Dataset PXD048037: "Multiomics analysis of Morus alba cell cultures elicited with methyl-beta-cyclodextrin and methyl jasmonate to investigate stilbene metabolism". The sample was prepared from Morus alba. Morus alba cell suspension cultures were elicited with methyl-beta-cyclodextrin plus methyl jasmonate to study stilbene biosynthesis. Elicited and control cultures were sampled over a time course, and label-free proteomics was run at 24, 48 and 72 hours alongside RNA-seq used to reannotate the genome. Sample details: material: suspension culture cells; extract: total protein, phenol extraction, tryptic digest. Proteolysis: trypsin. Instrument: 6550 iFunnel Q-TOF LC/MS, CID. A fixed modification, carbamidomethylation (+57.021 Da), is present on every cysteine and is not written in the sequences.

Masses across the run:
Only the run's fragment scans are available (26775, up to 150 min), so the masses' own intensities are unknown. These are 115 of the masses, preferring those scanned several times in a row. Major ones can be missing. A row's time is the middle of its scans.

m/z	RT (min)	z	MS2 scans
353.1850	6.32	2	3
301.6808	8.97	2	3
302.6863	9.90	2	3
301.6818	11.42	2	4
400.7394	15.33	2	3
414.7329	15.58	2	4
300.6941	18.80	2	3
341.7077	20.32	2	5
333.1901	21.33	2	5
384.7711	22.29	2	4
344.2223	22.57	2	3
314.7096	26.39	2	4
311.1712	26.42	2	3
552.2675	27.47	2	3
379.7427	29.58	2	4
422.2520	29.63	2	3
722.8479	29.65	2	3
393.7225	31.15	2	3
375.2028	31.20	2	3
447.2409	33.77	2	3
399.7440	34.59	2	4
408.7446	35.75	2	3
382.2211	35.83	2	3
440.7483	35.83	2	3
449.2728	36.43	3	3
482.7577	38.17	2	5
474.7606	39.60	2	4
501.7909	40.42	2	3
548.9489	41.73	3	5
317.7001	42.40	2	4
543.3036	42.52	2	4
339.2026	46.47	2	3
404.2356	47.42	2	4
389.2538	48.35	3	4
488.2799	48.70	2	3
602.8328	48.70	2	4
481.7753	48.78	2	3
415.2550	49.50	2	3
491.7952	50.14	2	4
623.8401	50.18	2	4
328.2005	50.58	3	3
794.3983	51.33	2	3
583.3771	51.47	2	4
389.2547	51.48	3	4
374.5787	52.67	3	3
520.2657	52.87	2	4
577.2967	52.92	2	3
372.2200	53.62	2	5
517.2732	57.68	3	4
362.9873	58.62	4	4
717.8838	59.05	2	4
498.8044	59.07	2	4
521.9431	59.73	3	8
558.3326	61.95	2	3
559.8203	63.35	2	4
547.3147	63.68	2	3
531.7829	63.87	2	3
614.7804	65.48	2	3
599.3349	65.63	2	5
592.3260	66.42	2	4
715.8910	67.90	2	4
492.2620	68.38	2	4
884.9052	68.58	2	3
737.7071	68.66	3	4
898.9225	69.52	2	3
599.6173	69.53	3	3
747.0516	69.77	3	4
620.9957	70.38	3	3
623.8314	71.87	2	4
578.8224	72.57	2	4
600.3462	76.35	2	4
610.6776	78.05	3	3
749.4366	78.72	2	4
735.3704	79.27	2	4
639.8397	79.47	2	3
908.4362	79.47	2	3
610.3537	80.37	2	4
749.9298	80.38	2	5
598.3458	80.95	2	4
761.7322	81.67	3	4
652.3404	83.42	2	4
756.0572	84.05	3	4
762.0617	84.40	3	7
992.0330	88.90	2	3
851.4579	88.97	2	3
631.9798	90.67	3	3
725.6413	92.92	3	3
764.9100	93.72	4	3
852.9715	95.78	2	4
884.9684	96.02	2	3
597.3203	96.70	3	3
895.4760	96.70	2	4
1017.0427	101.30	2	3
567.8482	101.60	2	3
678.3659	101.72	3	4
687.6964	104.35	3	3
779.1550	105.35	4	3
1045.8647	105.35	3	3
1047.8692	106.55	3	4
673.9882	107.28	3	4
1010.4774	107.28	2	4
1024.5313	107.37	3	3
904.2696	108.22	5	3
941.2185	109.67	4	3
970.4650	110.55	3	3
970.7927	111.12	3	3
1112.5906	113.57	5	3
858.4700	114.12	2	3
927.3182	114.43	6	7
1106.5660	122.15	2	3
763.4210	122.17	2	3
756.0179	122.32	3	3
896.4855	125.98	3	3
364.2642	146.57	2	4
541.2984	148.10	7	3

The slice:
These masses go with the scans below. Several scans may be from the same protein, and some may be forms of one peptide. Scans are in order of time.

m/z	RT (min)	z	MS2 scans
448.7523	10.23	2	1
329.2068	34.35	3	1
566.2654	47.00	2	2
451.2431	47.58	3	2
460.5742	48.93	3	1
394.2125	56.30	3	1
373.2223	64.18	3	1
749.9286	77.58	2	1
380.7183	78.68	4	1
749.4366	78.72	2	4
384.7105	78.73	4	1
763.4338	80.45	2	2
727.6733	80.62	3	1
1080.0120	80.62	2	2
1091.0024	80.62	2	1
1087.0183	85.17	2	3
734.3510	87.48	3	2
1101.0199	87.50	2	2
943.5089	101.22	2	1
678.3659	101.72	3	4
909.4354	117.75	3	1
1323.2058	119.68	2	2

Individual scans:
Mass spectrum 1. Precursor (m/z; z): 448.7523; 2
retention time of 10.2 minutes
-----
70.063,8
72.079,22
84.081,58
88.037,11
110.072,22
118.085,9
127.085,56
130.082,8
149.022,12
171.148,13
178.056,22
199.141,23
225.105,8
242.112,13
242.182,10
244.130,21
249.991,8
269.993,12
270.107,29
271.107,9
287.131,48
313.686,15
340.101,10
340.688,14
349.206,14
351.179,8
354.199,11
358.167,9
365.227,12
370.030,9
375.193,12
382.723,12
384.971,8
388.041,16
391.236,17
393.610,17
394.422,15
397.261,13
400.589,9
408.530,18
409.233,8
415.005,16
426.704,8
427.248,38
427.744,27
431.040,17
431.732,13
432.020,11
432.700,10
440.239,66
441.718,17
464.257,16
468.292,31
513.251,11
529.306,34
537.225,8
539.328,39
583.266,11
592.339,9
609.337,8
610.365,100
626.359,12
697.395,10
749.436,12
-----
Rank 1: DK[Carbamyl]AAAHLK
Conf.: 0.90
From: Glyceraldehyde-3-phosphate dehydrogenase (L484_006727, W9RTC6, Morus notabilis)
Assigned peaks:
- Imm-K-NH3, 84.081
- Imm-H, 110.072
- b5-NH3++, 242.112
- b2-NH3, 270.107
- b2, 287.131
- b3, 358.167
- y7-NH3++, 382.723
- y7++, 391.236
- precursor-NH3++, 440.239
- y4, 468.292
- y5, 539.328
- y6, 610.365

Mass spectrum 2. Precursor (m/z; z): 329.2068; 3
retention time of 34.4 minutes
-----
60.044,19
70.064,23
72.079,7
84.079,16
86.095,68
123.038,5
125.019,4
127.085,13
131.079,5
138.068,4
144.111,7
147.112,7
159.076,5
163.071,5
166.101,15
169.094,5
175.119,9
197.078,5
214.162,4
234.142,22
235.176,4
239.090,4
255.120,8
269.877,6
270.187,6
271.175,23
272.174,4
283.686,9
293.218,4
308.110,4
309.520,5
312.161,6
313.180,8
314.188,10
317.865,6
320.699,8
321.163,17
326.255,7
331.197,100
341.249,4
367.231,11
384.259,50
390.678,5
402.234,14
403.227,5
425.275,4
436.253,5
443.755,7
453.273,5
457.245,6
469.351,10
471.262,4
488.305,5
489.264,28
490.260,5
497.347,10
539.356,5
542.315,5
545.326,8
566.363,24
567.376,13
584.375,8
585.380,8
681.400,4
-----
Rank 1: K[Carbamyl]VIISAPSK
Conf.: 0.65
Close rivals: [Carbamyl]-KVIISAPSK - 0.25
These differ only in where the modification sits.
From: Glyceraldehyde-3-phosphate dehydrogenase (L484_006727, W9RTC6, Morus notabilis)
Assigned peaks (first sequence):
- Imm-S, 60.044
- Imm-P, 70.064
- Imm-V, 72.079
- Imm-K-NH3, 84.079
- Imm-L/I, 86.095
- b2-H2O++, 127.085
- internal-SA-CO, 131.079
- a1, 144.111
- y1, 147.112
- internal-SA, 159.076
- y3++, 166.101
- y2, 234.142
- b2, 271.175
- b5-H2O++, 283.686
- y3, 331.197
- b3-NH3, 367.231
- b3, 384.259
- y4, 402.234
- a4, 469.351
- y5, 489.264
- b4, 497.347
- b5-H2O, 566.363
- b5, 584.375

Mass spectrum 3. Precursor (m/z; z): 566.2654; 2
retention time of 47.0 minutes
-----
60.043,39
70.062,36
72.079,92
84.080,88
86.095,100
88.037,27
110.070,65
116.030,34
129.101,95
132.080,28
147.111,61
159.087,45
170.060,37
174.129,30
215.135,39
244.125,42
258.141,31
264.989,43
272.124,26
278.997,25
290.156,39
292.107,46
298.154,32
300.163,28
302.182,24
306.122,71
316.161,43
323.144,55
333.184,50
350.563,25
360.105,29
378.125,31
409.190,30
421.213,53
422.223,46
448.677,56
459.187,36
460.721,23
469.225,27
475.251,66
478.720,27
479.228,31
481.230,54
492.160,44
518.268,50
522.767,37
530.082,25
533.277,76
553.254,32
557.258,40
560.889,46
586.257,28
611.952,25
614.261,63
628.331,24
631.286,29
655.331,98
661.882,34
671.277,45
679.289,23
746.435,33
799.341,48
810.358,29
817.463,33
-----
Rank 1: [Formyl]-FDSVHGQWK
Conf.: 0.85
From: Glyceraldehyde-3-phosphate dehydrogenase (L484_006727, W9RTC6, Morus notabilis)
Assigned peaks:
- Imm-S, 60.043
- Imm-V, 72.079
- Imm-K-NH3, 84.080
- Imm-D, 88.037
- Imm-H, 110.070
- y1-H2O, 129.101
- y1, 147.111
- y2-NH3, 316.161
- internal-HGQ, 323.144
- b3, 378.125
- y7++, 421.213
- b4-H2O, 459.187
- y4, 518.268
- precursor-H2O++, 557.258
- a5, 586.257
- b5, 614.261
- y5, 655.331
- b6, 671.277
- b7, 799.341

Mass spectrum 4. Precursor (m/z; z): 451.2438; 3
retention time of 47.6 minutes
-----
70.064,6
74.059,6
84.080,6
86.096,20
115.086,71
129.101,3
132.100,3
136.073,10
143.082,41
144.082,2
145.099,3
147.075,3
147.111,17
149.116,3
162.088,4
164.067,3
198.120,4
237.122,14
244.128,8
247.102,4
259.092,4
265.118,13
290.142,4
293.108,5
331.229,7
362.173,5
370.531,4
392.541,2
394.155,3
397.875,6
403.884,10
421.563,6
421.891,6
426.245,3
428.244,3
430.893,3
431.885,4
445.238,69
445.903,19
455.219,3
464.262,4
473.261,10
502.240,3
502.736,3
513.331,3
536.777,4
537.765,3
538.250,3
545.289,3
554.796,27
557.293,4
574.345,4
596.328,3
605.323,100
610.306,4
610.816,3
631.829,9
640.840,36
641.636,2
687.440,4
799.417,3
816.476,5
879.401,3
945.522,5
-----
Rank 1: AATYEEIKDAIK
Conf.: 0.99
From: Glyceraldehyde-3-phosphate dehydrogenase (L484_006727, W9RTC6, Morus notabilis)
Assigned peaks:
- y1++, 74.059
- Imm-K-NH3, 84.080
- Imm-L/I, 86.096
- a2, 115.086
- y1-H2O, 129.101
- Imm-Y, 136.073
- b2, 143.082
- y1, 147.111
- internal-TY-CO, 237.122
- b3, 244.128
- internal-EE, 259.092
- internal-TY, 265.118
- y3, 331.229
- y10+++, 403.884
- y4-H2O, 428.244
- precursor-H2O+++, 445.238
- y8-H2O++, 464.262
- y8++, 473.261
- b9-H2O++, 502.240
- b9-NH3++, 502.736
- b10-H2O++, 537.765
- b10-NH3++, 538.250
- y9++, 554.796
- y5, 574.345
- y10-H2O++, 596.328
- y10++, 605.323
- y11-H2O++, 631.829
- y11++, 640.840
- y6, 687.440
- y7, 816.476
- y8, 945.522

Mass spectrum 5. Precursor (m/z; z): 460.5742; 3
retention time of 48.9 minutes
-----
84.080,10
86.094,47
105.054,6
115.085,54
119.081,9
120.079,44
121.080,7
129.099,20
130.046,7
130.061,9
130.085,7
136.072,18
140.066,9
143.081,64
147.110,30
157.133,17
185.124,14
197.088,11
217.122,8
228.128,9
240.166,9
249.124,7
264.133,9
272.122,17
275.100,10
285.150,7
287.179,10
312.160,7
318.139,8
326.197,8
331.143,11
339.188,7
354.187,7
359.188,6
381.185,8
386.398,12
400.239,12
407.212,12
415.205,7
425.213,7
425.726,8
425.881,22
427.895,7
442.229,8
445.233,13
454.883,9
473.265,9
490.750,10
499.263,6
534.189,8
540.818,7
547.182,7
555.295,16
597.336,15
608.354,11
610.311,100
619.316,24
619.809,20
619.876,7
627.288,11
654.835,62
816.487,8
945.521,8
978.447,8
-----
Rank 1: AAT[Formyl]YEEIKDAIK
Conf.: 0.40
From: Glyceraldehyde-3-phosphate dehydrogenase (L484_006727, W9RTC6, Morus notabilis), if the peptide is right
Assigned peaks:
- Imm-K-NH3, 84.080
- Imm-L/I, 86.094
- a2, 115.085
- y1-NH3, 130.085
- b2, 143.081
- b3, 272.122
- y8++, 473.265
- y10-H2O++, 610.311
- y10++, 619.316
- y11++, 654.835
- y7, 816.487
- y8, 945.521

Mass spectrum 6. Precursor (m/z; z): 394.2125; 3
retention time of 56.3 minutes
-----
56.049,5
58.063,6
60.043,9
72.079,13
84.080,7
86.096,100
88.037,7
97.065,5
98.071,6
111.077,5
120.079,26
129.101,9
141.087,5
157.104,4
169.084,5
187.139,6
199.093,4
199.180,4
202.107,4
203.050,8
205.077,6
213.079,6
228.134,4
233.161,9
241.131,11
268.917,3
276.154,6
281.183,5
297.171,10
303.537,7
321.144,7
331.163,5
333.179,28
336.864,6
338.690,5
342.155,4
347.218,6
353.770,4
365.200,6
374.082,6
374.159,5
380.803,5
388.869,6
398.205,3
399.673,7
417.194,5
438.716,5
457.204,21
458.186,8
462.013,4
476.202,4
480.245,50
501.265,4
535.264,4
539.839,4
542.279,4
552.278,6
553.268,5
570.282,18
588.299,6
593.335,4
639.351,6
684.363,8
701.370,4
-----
Rank 1: DSK[Carbamyl]TLLFGEK
Conf.: 0.25
Close rivals: [Carbamyl]-DSKTLLFGEK - 0.05
These differ only in where the modification sits.
From: Glyceraldehyde-3-phosphate dehydrogenase (L484_006727, W9RTC6, Morus notabilis), if the peptide is right
Assigned peaks (first sequence):
- Imm-K-NH3, 84.080
- Imm-L/I, 86.096
- Imm-F, 120.079
- y1-H2O, 129.101
- y2, 276.154
- y5++, 297.171
- y3, 333.179
- b4-H2O, 457.204
- b4-NH3, 458.186
- y4, 480.245
- b5-H2O, 570.282
- b5, 588.299
- y5, 593.335
- b6-NH3, 684.363
- b6, 701.370

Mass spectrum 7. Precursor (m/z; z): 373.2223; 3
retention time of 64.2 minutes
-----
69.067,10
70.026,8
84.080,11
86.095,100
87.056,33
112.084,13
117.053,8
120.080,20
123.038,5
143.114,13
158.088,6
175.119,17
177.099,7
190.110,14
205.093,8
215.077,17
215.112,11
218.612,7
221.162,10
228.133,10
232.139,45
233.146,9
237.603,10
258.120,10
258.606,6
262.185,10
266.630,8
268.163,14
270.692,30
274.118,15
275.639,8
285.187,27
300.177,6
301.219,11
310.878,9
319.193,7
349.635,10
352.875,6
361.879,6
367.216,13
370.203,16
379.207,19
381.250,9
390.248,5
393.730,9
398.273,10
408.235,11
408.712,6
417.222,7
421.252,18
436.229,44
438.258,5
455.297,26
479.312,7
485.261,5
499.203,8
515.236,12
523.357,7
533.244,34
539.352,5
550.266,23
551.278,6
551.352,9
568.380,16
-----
Rank 1: IK[Carbamyl]IGINGFGR
Conf.: 0.50
Close rivals: [Carbamyl]-IKIGINGFGR - 0.35
These differ only in where the modification sits.
From: Glyceraldehyde-3-phosphate dehydrogenase (L484_006727, W9RTC6, Morus notabilis)
Assigned peaks (first sequence):
- Imm-L/I, 86.095
- Imm-N, 87.056
- Imm-F, 120.080
- y1, 175.119
- y3++, 190.110
- y2-NH3, 215.112
- internal-IN, 228.133
- y2, 232.139
- b2-NH3, 268.163
- y5++, 275.639
- b2, 285.187
- precursor-H2O+++, 367.216
- y3, 379.207
- b3-NH3, 381.250
- b3, 398.273
- y4, 436.229
- b4, 455.297
- y5-NH3, 533.244
- y5, 550.266
- b5-NH3, 551.352
- b5, 568.380

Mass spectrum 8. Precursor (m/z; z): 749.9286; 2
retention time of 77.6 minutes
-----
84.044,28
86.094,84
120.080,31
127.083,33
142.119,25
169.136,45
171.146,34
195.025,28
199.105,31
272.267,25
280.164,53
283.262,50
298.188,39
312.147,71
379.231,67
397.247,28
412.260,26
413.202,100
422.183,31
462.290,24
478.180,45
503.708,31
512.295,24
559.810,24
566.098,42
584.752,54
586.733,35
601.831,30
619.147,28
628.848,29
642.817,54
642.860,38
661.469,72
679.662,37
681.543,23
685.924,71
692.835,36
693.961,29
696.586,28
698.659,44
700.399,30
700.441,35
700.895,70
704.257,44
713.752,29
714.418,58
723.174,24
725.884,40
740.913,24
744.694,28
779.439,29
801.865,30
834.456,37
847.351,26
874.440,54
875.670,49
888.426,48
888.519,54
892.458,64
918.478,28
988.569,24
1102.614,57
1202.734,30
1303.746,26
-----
Rank 1: no confident match

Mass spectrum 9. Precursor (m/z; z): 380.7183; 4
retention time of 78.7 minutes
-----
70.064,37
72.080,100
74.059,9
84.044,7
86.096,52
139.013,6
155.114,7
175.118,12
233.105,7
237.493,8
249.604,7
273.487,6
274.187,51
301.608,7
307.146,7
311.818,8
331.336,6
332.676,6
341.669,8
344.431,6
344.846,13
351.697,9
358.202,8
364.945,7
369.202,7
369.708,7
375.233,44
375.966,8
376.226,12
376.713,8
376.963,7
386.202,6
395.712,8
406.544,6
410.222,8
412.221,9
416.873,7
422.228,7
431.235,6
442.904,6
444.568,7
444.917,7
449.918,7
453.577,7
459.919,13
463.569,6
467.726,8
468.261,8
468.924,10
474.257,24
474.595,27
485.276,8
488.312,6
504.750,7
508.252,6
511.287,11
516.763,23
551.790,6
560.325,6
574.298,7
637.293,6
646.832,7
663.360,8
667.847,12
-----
Rank 1: VPTVNVSVVDLTVR, carrying a sodium ion in place of a proton (+21.982 Da) at an undetermined site
Conf.: 0.40
From: a variant or close relative of Glyceraldehyde-3-phosphate dehydrogenase (L484_006727, W9RTC6, Morus notabilis), if the peptide is right
Assigned peaks:
- Imm-P, 70.064
- Imm-V, 72.080
- Imm-T, 74.059
- Imm-L/I, 86.096
- y1, 175.118
- y2, 274.187
- y3-NH3, 358.202
- y3, 375.233
- y4, 488.312
- b5, 511.287

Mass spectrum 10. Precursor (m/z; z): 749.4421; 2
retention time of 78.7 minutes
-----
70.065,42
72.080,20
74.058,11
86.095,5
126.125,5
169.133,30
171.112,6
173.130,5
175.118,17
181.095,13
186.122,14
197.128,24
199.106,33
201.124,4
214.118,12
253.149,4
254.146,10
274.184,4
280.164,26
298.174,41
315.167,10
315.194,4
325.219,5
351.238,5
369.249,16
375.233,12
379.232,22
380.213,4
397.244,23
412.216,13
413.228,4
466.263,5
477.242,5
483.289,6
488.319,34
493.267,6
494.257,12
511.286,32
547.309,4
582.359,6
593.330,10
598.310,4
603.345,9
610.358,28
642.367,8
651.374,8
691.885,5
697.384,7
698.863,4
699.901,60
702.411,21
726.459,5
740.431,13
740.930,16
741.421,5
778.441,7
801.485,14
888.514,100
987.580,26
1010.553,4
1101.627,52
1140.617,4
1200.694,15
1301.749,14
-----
Rank 1: VPTVNVSVVDLTVR
Conf.: 0.90
From: a variant or close relative of Glyceraldehyde-3-phosphate dehydrogenase (L484_006727, W9RTC6, Morus notabilis)
Assigned peaks:
- Imm-P, 70.065
- Imm-V, 72.080
- Imm-L/I, 86.095
- a2, 169.133
- internal-PT-CO, 171.112
- internal-TV-CO, 173.130
- y1, 175.118
- internal-VN-CO, 186.122
- b2, 197.128
- internal-PT, 199.106
- internal-TV, 201.124
- internal-VN, 214.118
- y2, 274.184
- b3-H2O, 280.164
- b3, 298.174
- internal-TVN, 315.167
- a4, 369.249
- y3, 375.233
- b4-H2O, 379.232
- b4, 397.244
- internal-PTVN, 412.216
- a5, 483.289
- y4, 488.319
- b5-H2O, 493.267
- b5-NH3, 494.257
- b5, 511.286
- a6, 582.359
- b6-NH3, 593.330
- y5, 603.345
- b6, 610.358
- y12-H2O++, 642.367
- y12++, 651.374
- b7, 697.384
- y13++, 699.901
- y6, 702.411
- precursor-H2O++, 740.431
- precursor-NH3++, 740.930
- b8-H2O, 778.441
- y7, 801.485
- y8, 888.514
- y9, 987.580
- b10, 1010.553
- y10, 1101.627
- y11, 1200.694
- y12, 1301.749

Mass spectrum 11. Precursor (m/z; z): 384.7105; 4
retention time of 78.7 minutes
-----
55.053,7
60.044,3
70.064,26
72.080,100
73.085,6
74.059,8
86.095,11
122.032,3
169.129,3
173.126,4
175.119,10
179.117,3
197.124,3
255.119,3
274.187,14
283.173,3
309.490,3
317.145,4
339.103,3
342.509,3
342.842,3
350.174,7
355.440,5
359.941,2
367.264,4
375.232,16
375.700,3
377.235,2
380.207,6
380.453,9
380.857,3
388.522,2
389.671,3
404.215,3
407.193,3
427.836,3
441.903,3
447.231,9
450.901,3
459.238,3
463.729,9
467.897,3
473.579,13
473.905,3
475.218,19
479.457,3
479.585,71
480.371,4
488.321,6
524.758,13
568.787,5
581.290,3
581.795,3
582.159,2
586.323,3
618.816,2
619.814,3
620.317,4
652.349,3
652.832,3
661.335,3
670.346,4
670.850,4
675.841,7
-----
Against scan 10, this peptide measures about 37.94 Da heavier. Recurring here: that scan's y1, y2, y3 and y4. Shifted by that mass, divided by the ion's charge: scan 10's y12++ to 670.346.
Rank 1: VPTVNVSVVDLTVR plus a calcium ion in place of two protons (+37.947 Da), site not determined
Conf.: 0.90
From: a variant or close relative of Glyceraldehyde-3-phosphate dehydrogenase (L484_006727, W9RTC6, Morus notabilis)
Assigned peaks:
- Imm-S, 60.044
- Imm-P, 70.064
- Imm-V, 72.080
- Imm-V 13C, 73.085
- Imm-T, 74.059
- Imm-L/I, 86.095
- y1, 175.119
- b2-H2O, 179.117
- y2, 274.187
- y13++++, 359.941
- y3, 375.232
- precursor-H2O++++, 380.207
- precursor-NH3++++, 380.453
- y8++, 463.729
- y4, 488.321
- y11++, 619.814
- y11++ 13C, 620.317
- y12-H2O++, 661.335
- y12++, 670.346
- y12++ 13C, 670.850

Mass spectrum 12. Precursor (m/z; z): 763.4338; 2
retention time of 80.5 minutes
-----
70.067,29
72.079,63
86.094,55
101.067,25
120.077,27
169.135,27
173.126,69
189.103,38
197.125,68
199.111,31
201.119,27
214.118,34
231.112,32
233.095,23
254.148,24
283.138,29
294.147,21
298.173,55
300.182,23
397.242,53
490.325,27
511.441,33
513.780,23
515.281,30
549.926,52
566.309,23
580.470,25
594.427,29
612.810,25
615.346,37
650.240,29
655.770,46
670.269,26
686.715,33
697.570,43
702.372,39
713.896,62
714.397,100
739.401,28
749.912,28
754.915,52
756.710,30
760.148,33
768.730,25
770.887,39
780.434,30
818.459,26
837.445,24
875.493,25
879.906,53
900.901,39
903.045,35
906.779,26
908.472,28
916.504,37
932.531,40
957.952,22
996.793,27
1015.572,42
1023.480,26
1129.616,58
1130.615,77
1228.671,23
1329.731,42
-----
Rank 1: VPTVNVS[Formyl]VVDLTVR
Conf.: 0.25
Close rivals: VPTVNVSVVDLT[Formyl]VR - 0.10
These differ only in where the modification sits.
From: a variant or close relative of Glyceraldehyde-3-phosphate dehydrogenase (L484_006727, W9RTC6, Morus notabilis), if the peptide is right
Assigned peaks (first sequence):
- Imm-P, 70.067
- Imm-V, 72.079
- Imm-L/I, 86.094
- a2, 169.135
- b2, 197.125
- b3, 298.173
- b4, 397.242
- y13++, 713.896
- y13++ 13C, 714.397
- precursor-NH3++, 754.915
- y8, 916.504
- y9, 1015.572
- y10, 1129.616
- y10 13C, 1130.615
- y11, 1228.671
- y12, 1329.731

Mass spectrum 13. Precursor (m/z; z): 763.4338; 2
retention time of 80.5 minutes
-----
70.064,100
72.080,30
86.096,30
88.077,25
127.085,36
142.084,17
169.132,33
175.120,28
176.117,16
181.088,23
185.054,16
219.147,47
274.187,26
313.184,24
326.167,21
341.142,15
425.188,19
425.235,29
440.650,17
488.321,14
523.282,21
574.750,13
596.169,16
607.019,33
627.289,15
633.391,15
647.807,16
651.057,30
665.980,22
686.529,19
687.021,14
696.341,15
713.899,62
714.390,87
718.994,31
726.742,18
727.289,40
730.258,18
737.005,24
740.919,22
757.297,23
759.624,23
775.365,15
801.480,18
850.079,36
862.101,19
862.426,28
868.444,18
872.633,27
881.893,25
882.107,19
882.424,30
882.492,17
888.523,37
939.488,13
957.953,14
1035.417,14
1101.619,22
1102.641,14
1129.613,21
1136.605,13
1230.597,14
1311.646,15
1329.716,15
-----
Compared with scan 10, this peptide measures about 27.98 Da heavier. Recurring here: that scan's y1, y2, y4, y7, y8 and y10. Shifted by that mass, divided by the ion's charge: scan 10's b4 to 425.235, y12 to 1329.716, y13++ to 713.899.
Rank 1: VPT[Formyl]VNVSVVDLTVR
Conf.: 0.80
Close rivals: [Formyl]-VPTVNVSVVDLTVR - 0.10
These differ only in where the modification sits.
From: a variant or close relative of Glyceraldehyde-3-phosphate dehydrogenase (L484_006727, W9RTC6, Morus notabilis)
Assigned peaks (first sequence):
- Imm-P, 70.064
- Imm-V, 72.080
- Imm-L/I, 86.096
- a2, 169.132
- y1, 175.120
- y2, 274.187
- internal-VNV, 313.184
- b3, 326.167
- b4, 425.235
- y4, 488.321
- y13++, 713.899
- y7, 801.480
- y8, 888.523
- y10, 1101.619
- y12, 1329.716

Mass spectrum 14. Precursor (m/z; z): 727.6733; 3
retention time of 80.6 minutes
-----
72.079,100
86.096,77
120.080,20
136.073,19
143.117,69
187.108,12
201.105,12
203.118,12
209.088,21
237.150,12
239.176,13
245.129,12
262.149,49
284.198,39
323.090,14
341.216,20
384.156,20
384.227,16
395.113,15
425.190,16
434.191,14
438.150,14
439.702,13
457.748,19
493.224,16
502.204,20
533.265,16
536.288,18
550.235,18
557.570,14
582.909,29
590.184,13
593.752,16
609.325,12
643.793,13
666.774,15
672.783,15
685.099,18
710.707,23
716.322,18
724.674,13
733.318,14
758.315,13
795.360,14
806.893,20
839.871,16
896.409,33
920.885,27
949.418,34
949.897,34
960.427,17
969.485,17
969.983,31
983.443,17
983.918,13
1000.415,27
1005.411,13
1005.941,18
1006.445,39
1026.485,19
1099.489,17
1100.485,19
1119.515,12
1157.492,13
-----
Rank 1: GILGYTEEDVVSTDFVGDSR and a sodium ion in place of a proton (+21.982 Da), position not fixed by the fragments
Conf.: 0.90
From: Glyceraldehyde-3-phosphate dehydrogenase (L484_006727, W9RTC6, Morus notabilis)
Assigned peaks:
- Imm-V, 72.079
- Imm-L/I, 86.096
- Imm-F, 120.080
- Imm-Y, 136.073
- a2, 143.117
- internal-VS, 187.108
- y4-NH3++, 209.088
- y2-NH3, 245.129
- y2, 262.149
- b3, 284.198
- b4, 341.216
- y4, 434.191
- y8-H2O++, 439.702
- y5, 533.265
- y7, 795.360
- y8, 896.409
- y16++, 920.885
- y17++, 949.418
- y9, 983.443
- b9, 1000.415
- y18++, 1005.941
- y18++ 13C, 1006.445
- b10, 1099.489
- b10 13C, 1100.485

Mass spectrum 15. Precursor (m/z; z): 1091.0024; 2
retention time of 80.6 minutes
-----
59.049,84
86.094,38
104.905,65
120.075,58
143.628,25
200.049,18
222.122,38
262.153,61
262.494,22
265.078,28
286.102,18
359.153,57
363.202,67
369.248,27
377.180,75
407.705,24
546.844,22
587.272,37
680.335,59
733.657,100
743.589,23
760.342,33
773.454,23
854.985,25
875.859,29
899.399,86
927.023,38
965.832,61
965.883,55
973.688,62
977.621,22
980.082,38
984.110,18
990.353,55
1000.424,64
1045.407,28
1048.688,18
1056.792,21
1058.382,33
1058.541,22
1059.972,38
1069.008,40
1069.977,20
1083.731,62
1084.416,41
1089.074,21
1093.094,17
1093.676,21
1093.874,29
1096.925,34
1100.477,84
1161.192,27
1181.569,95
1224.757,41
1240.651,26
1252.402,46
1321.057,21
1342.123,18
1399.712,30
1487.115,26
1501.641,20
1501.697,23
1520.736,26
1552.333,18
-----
Rank 1: unidentified

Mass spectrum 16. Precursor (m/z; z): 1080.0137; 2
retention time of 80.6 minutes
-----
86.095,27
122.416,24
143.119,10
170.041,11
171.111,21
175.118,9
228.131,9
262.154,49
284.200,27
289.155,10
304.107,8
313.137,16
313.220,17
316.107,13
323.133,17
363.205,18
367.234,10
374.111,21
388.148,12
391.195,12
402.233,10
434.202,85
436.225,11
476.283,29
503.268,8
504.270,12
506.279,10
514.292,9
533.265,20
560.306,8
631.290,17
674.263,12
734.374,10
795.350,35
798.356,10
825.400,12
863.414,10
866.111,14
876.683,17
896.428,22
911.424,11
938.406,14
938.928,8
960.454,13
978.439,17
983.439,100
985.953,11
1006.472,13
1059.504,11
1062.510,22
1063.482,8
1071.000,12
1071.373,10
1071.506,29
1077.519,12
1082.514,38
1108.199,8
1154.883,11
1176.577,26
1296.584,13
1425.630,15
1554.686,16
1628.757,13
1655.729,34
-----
Compared with scan 14, the neutral mass is about 21.99 Da lighter. Recurring here: that scan's b3, y2, y4, y5, y7, y8 and y9. Shifted by that mass, divided by the ion's charge: that scan's b9 to 978.439, b10 to 1077.519, y17++ to 938.406.
Rank 1: GILGYTEEDVVSTDFVGDSR
Conf.: 0.99
From: Glyceraldehyde-3-phosphate dehydrogenase (L484_006727, W9RTC6, Morus notabilis)
Assigned peaks:
- Imm-L/I, 86.095
- a2, 143.119
- b2, 171.111
- y1, 175.118
- y2, 262.154
- b3, 284.200
- y4, 434.202
- y5, 533.265
- b7, 734.374
- y7, 795.350
- b8, 863.414
- y8, 896.428
- y17++, 938.406
- b9, 978.439
- y9, 983.439
- y18-H2O++, 985.953
- b10-H2O, 1059.504
- precursor-H2O++, 1071.000
- precursor-NH3++, 1071.506
- b10, 1077.519
- y10, 1082.514
- b11, 1176.577
- y12, 1296.584
- y13, 1425.630
- y14, 1554.686
- y15, 1655.729

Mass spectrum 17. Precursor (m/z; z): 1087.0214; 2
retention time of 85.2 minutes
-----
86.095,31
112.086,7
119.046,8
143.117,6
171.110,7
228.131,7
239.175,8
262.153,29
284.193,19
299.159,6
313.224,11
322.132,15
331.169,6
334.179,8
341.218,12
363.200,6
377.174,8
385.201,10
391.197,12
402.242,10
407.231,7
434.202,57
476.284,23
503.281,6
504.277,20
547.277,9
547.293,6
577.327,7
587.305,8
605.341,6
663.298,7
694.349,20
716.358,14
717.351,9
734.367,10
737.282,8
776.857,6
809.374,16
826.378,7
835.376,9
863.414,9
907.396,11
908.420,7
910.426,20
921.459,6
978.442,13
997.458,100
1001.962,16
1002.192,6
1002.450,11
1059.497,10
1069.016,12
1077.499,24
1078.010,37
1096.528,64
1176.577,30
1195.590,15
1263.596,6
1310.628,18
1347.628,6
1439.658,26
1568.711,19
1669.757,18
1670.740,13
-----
Rank 1: GILGYTEEDVVSTDFIGDSR
Conf.: 0.99
From: a variant or close relative of Glyceraldehyde-3-phosphate dehydrogenase (L484_006727, W9RTC6, Morus notabilis)
Assigned peaks:
- Imm-L/I, 86.095
- Imm-R-NH3, 112.086
- a2, 143.117
- b2, 171.110
- y2, 262.153
- b3, 284.193
- a4, 313.224
- b4, 341.218
- y3, 377.174
- y4, 434.202
- a5, 476.284
- b5, 504.277
- y5, 547.277
- b6, 605.341
- y6, 694.349
- b7-H2O, 716.358
- b7, 734.367
- y7, 809.374
- y15-H2O++, 826.378
- y15++, 835.376
- b8, 863.414
- y8, 910.426
- b9, 978.442
- y9, 997.458
- y18++, 1001.962
- b10-H2O, 1059.497
- b10, 1077.499
- precursor-H2O++, 1078.010
- y10, 1096.528
- b11, 1176.577
- y11, 1195.590
- b12, 1263.596
- y12, 1310.628
- y13, 1439.658
- y14, 1568.711
- y15, 1669.757

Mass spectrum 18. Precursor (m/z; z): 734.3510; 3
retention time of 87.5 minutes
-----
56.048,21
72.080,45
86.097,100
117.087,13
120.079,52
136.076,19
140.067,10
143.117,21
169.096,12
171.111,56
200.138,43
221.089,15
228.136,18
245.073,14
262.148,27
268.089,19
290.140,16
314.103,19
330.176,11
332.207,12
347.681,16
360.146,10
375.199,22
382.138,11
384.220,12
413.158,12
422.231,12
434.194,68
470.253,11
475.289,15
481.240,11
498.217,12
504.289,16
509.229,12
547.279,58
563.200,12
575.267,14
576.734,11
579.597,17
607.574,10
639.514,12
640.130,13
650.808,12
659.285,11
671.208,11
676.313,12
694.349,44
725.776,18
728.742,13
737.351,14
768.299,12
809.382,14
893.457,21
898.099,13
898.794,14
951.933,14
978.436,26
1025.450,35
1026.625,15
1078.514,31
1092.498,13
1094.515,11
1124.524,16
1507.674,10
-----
Compared with scan 17, the neutral mass is about 28.00 Da heavier. The peaks in common include that scan's b2, b5, b9, y2, y4, y5, y6 and y7. Shifted by that mass: scan 17's y9 to 1025.450, y10 to 1124.524.
Rank 1: GILGYTEEDVVS[Formyl]TDFIGDSR
Conf.: 0.55
Close rivals: GILGYTEEDVVST[Formyl]DFIGDSR - 0.30
These differ only in where the modification sits.
From: a variant or close relative of Glyceraldehyde-3-phosphate dehydrogenase (L484_006727, W9RTC6, Morus notabilis)
Assigned peaks (first sequence):
- Imm-V, 72.080
- Imm-L/I, 86.097
- Imm-F, 120.079
- Imm-Y, 136.076
- a2, 143.117
- b2, 171.111
- internal-GY, 221.089
- y2, 262.148
- y6++, 347.681
- y3-NH3, 360.146
- y4, 434.194
- b5, 504.289
- y5, 547.279
- y6, 694.349
- y7, 809.382
- b9, 978.436
- y9, 1025.450
- y10, 1124.524
- b14, 1507.674

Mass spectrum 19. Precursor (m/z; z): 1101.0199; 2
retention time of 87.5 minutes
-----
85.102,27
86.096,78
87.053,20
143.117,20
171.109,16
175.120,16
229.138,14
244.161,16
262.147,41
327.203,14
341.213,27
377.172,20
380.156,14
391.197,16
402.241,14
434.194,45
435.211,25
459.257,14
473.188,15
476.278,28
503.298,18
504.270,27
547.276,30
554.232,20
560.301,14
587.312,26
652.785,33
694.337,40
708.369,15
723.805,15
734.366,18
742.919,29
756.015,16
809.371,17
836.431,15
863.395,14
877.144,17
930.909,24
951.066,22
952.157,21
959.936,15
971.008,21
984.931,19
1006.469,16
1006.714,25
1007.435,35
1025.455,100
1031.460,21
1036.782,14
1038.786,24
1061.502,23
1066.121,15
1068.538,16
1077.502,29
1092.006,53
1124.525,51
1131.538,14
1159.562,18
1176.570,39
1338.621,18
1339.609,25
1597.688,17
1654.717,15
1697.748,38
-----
Against scan 17, this peptide measures about 28.00 Da heavier. Recurring here: that scan's b10, b11, y2, y3, y4, y5, y6 and y7. Shifted by that mass: scan 17's y9 to 1025.455, y10 to 1124.525, y12 to 1338.621, y15 to 1697.748.
Rank 1: GILGYTEEDVVS[Formyl]TDFIGDSR
Conf.: 0.60
Close rivals: GILGYTEEDVVST[Formyl]DFIGDSR - 0.30
These differ only in where the modification sits.
From: a variant or close relative of Glyceraldehyde-3-phosphate dehydrogenase (L484_006727, W9RTC6, Morus notabilis)
Assigned peaks (first sequence):
- Imm-L/I, 86.096
- a2, 143.117
- b2, 171.109
- y1, 175.120
- y2, 262.147
- b4, 341.213
- y3, 377.172
- y4, 434.194
- b5, 504.270
- y5, 547.276
- b6-H2O, 587.312
- y6, 694.337
- b7, 734.366
- y7, 809.371
- b8, 863.395
- y16++, 930.909
- y9-H2O, 1007.435
- y9, 1025.455
- b10, 1077.502
- precursor-H2O++, 1092.006
- y10, 1124.525
- b11, 1176.570
- y12, 1338.621
- b15, 1654.717
- y15, 1697.748

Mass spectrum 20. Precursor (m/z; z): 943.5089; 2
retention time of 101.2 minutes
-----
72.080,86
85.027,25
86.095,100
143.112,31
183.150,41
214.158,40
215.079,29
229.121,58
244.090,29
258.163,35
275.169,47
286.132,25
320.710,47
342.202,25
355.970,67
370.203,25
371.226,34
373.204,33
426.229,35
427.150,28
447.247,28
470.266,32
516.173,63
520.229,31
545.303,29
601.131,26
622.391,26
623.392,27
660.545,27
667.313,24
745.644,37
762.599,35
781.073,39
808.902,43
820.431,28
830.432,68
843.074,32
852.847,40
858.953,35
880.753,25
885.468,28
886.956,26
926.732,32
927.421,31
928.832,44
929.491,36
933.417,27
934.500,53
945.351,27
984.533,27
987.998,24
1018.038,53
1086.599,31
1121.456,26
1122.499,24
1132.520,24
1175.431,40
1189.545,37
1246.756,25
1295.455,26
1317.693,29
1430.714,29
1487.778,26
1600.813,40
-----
Rank 1: GIVEGLMTTVHSITATQK
Conf.: 0.45
From: Glyceraldehyde-3-phosphate dehydrogenase (L484_006727, W9RTC6, Morus notabilis), if the peptide is right
Assigned peaks:
- Imm-V, 72.080
- Imm-L/I, 86.095
- y2, 275.169
- y4, 447.247
- y15++, 808.902
- y8, 885.468
- precursor-H2O++, 934.500
- y9, 984.533
- y12, 1317.693
- y14, 1487.778

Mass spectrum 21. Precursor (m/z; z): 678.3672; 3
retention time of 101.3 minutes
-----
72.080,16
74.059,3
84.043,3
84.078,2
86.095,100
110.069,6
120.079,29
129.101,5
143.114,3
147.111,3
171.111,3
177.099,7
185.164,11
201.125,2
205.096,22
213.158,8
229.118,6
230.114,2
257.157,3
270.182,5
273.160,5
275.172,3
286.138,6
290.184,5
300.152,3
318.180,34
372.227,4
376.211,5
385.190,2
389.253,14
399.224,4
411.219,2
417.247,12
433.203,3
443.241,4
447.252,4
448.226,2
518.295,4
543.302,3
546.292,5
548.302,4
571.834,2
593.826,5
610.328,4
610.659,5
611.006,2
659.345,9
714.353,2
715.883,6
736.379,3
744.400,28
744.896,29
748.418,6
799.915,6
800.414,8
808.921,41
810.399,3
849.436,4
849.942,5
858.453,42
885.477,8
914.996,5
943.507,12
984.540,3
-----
Rank 1: FGIVEGLMTTVHSITATQK
Conf.: 0.99
From: Glyceraldehyde-3-phosphate dehydrogenase (L484_006727, W9RTC6, Morus notabilis)
Assigned peaks:
- Imm-V, 72.080
- y1++, 74.059
- Imm-E-H2O, 84.043
- Imm-L/I, 86.095
- Imm-H, 110.069
- Imm-F, 120.079
- y1-H2O, 129.101
- y1, 147.111
- internal-GI, 171.111
- a2, 177.099
- internal-IV-CO, 185.164
- internal-TV, 201.125
- b2, 205.096
- internal-IV, 213.158
- internal-VE, 229.118
- internal-TQ, 230.114
- internal-GIV, 270.182
- y2, 275.172
- internal-VEG, 286.138
- a3, 290.184
- b3, 318.180
- a4, 389.253
- internal-GIVE, 399.224
- b4, 417.247
- y8++, 443.241
- y4, 447.252
- a5, 518.295
- y10++, 543.302
- b5, 546.292
- y5, 548.302
- y11++, 593.826
- y17+++, 610.328
- y17+++ 13C, 610.659
- y12++, 659.345
- y13++, 715.883
- y14++, 744.400
- y14++ 13C, 744.896
- y7, 748.418
- y15-H2O++, 799.915
- y15-NH3++, 800.414
- y15++, 808.921
- y16-H2O++, 849.436
- y16-NH3++, 849.942
- y16++, 858.453
- y8, 885.477
- y17++, 914.996
- y18++, 943.507
- y9, 984.540

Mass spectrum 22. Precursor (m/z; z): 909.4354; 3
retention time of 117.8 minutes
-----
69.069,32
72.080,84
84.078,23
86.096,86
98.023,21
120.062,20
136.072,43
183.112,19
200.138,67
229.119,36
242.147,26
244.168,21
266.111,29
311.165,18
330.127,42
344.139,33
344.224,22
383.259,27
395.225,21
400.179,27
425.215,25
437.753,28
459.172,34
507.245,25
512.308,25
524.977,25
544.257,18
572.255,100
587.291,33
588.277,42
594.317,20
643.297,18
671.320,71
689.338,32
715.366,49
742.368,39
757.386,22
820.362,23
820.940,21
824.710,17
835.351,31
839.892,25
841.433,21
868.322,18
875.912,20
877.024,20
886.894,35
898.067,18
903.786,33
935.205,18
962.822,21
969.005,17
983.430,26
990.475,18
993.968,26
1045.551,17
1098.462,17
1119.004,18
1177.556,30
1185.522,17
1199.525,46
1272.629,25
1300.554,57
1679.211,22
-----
Rank 1: NDVELVAVNDPFITTDYMTYMFK
Conf.: 0.90
From: Glyceraldehyde-3-phosphate dehydrogenase (L484_006727, W9RTC6, Morus notabilis)
Assigned peaks:
- Imm-V, 72.080
- Imm-L/I, 86.096
- Imm-Y, 136.072
- internal-AVND, 400.179
- y3, 425.215
- y4, 588.277
- y5-H2O, 671.320
- y5, 689.338
- y6, 820.362
- y14++, 886.894
- y7, 983.430
- y8, 1098.462
- y9, 1199.525
- y10, 1300.554

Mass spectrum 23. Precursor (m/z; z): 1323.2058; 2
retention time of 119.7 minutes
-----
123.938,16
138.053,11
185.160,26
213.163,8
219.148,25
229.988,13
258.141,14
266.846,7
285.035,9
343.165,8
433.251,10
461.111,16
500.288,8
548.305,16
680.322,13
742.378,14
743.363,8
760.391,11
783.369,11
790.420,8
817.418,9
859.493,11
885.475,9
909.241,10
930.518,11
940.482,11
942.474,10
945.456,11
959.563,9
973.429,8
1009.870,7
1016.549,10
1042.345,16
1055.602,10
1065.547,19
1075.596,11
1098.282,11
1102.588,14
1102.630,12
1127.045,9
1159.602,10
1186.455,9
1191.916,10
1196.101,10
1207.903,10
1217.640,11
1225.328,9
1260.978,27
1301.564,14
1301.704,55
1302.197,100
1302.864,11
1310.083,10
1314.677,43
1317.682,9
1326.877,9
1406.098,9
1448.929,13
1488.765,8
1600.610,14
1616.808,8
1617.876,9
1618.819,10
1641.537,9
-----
Rank 1: VINDK[Carbamyl]FGIVEGLMTTVHSITATQK
Conf.: 0.35
From: Glyceraldehyde-3-phosphate dehydrogenase (L484_006727, W9RTC6, Morus notabilis), if the peptide is right
Assigned peaks:
- b2, 213.163
- y2-NH3, 258.141
- y5, 548.305
- b6-H2O, 742.378
- b6-NH3, 743.363
- b6, 760.391
- b7, 817.418
- y8, 885.475
- b8, 930.518
- b17-H2O++, 940.482
- y20++, 1102.588
- precursor-NH3++, 1314.677
- y12, 1317.682
- y15, 1616.808

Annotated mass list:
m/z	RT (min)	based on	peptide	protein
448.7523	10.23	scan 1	DK[Carbamyl]AAAHLK	Glyceraldehyde-3-phosphate dehydrogenase (W9RTC6)
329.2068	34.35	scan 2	K[Carbamyl]VIISAPSK (site uncertain)	Glyceraldehyde-3-phosphate dehydrogenase (W9RTC6)
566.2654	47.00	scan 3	[Formyl]-FDSVHGQWK	Glyceraldehyde-3-phosphate dehydrogenase (W9RTC6)
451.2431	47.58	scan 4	AATYEEIKDAIK	Glyceraldehyde-3-phosphate dehydrogenase (W9RTC6)
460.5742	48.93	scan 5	AAT[Formyl]YEEIKDAIK (only a guess)	Glyceraldehyde-3-phosphate dehydrogenase (W9RTC6), if the peptide is right
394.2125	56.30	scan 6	DSK[Carbamyl]TLLFGEK (only a guess)	Glyceraldehyde-3-phosphate dehydrogenase (W9RTC6), if the peptide is right
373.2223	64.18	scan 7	IK[Carbamyl]IGINGFGR (site uncertain)	Glyceraldehyde-3-phosphate dehydrogenase (W9RTC6)
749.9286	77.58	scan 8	no label	-
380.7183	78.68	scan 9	VPTVNVSVVDLTVR and a sodium ion in place of a proton (+21.982 Da), position not fixed by the fragments (only a guess)	a variant or close relative of Glyceraldehyde-3-phosphate dehydrogenase (W9RTC6), if the peptide is right
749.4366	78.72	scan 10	VPTVNVSVVDLTVR	a variant or close relative of Glyceraldehyde-3-phosphate dehydrogenase (W9RTC6)
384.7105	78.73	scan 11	VPTVNVSVVDLTVR plus a calcium ion in place of two protons (+37.947 Da), site not determined	a variant or close relative of Glyceraldehyde-3-phosphate dehydrogenase (W9RTC6)
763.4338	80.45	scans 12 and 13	VPT[Formyl]VNVSVVDLTVR (site uncertain)	a variant or close relative of Glyceraldehyde-3-phosphate dehydrogenase (W9RTC6)
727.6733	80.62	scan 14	GILGYTEEDVVSTDFVGDSR and a sodium ion in place of a proton (+21.982 Da), position not fixed by the fragments	Glyceraldehyde-3-phosphate dehydrogenase (W9RTC6)
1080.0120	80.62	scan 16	GILGYTEEDVVSTDFVGDSR	Glyceraldehyde-3-phosphate dehydrogenase (W9RTC6)
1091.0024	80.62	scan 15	no label	-
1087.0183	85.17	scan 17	GILGYTEEDVVSTDFIGDSR	a variant or close relative of Glyceraldehyde-3-phosphate dehydrogenase (W9RTC6)
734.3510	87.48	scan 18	GILGYTEEDVVS[Formyl]TDFIGDSR (site uncertain)	a variant or close relative of Glyceraldehyde-3-phosphate dehydrogenase (W9RTC6)
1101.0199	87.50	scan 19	GILGYTEEDVVS[Formyl]TDFIGDSR (site uncertain)	a variant or close relative of Glyceraldehyde-3-phosphate dehydrogenase (W9RTC6)
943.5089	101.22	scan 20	GIVEGLMTTVHSITATQK (only a guess)	Glyceraldehyde-3-phosphate dehydrogenase (W9RTC6), if the peptide is right
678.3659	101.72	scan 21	FGIVEGLMTTVHSITATQK	Glyceraldehyde-3-phosphate dehydrogenase (W9RTC6)
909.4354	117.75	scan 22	NDVELVAVNDPFITTDYMTYMFK	Glyceraldehyde-3-phosphate dehydrogenase (W9RTC6)
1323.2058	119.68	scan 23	VINDK[Carbamyl]FGIVEGLMTTVHSITATQK (only a guess)	Glyceraldehyde-3-phosphate dehydrogenase (W9RTC6), if the peptide is right

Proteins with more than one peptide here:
- Scans 1, 2, 3, 4, 7, 10, 11, 13, 14, 16, 17, 18, 19, 21 and 22: 10 peptides of Glyceraldehyde-3-phosphate dehydrogenase (L484_006727, W9RTC6, Morus notabilis) or of its close relatives. Scans 5, 6, 9, 12, 20 and 23 may belong here too.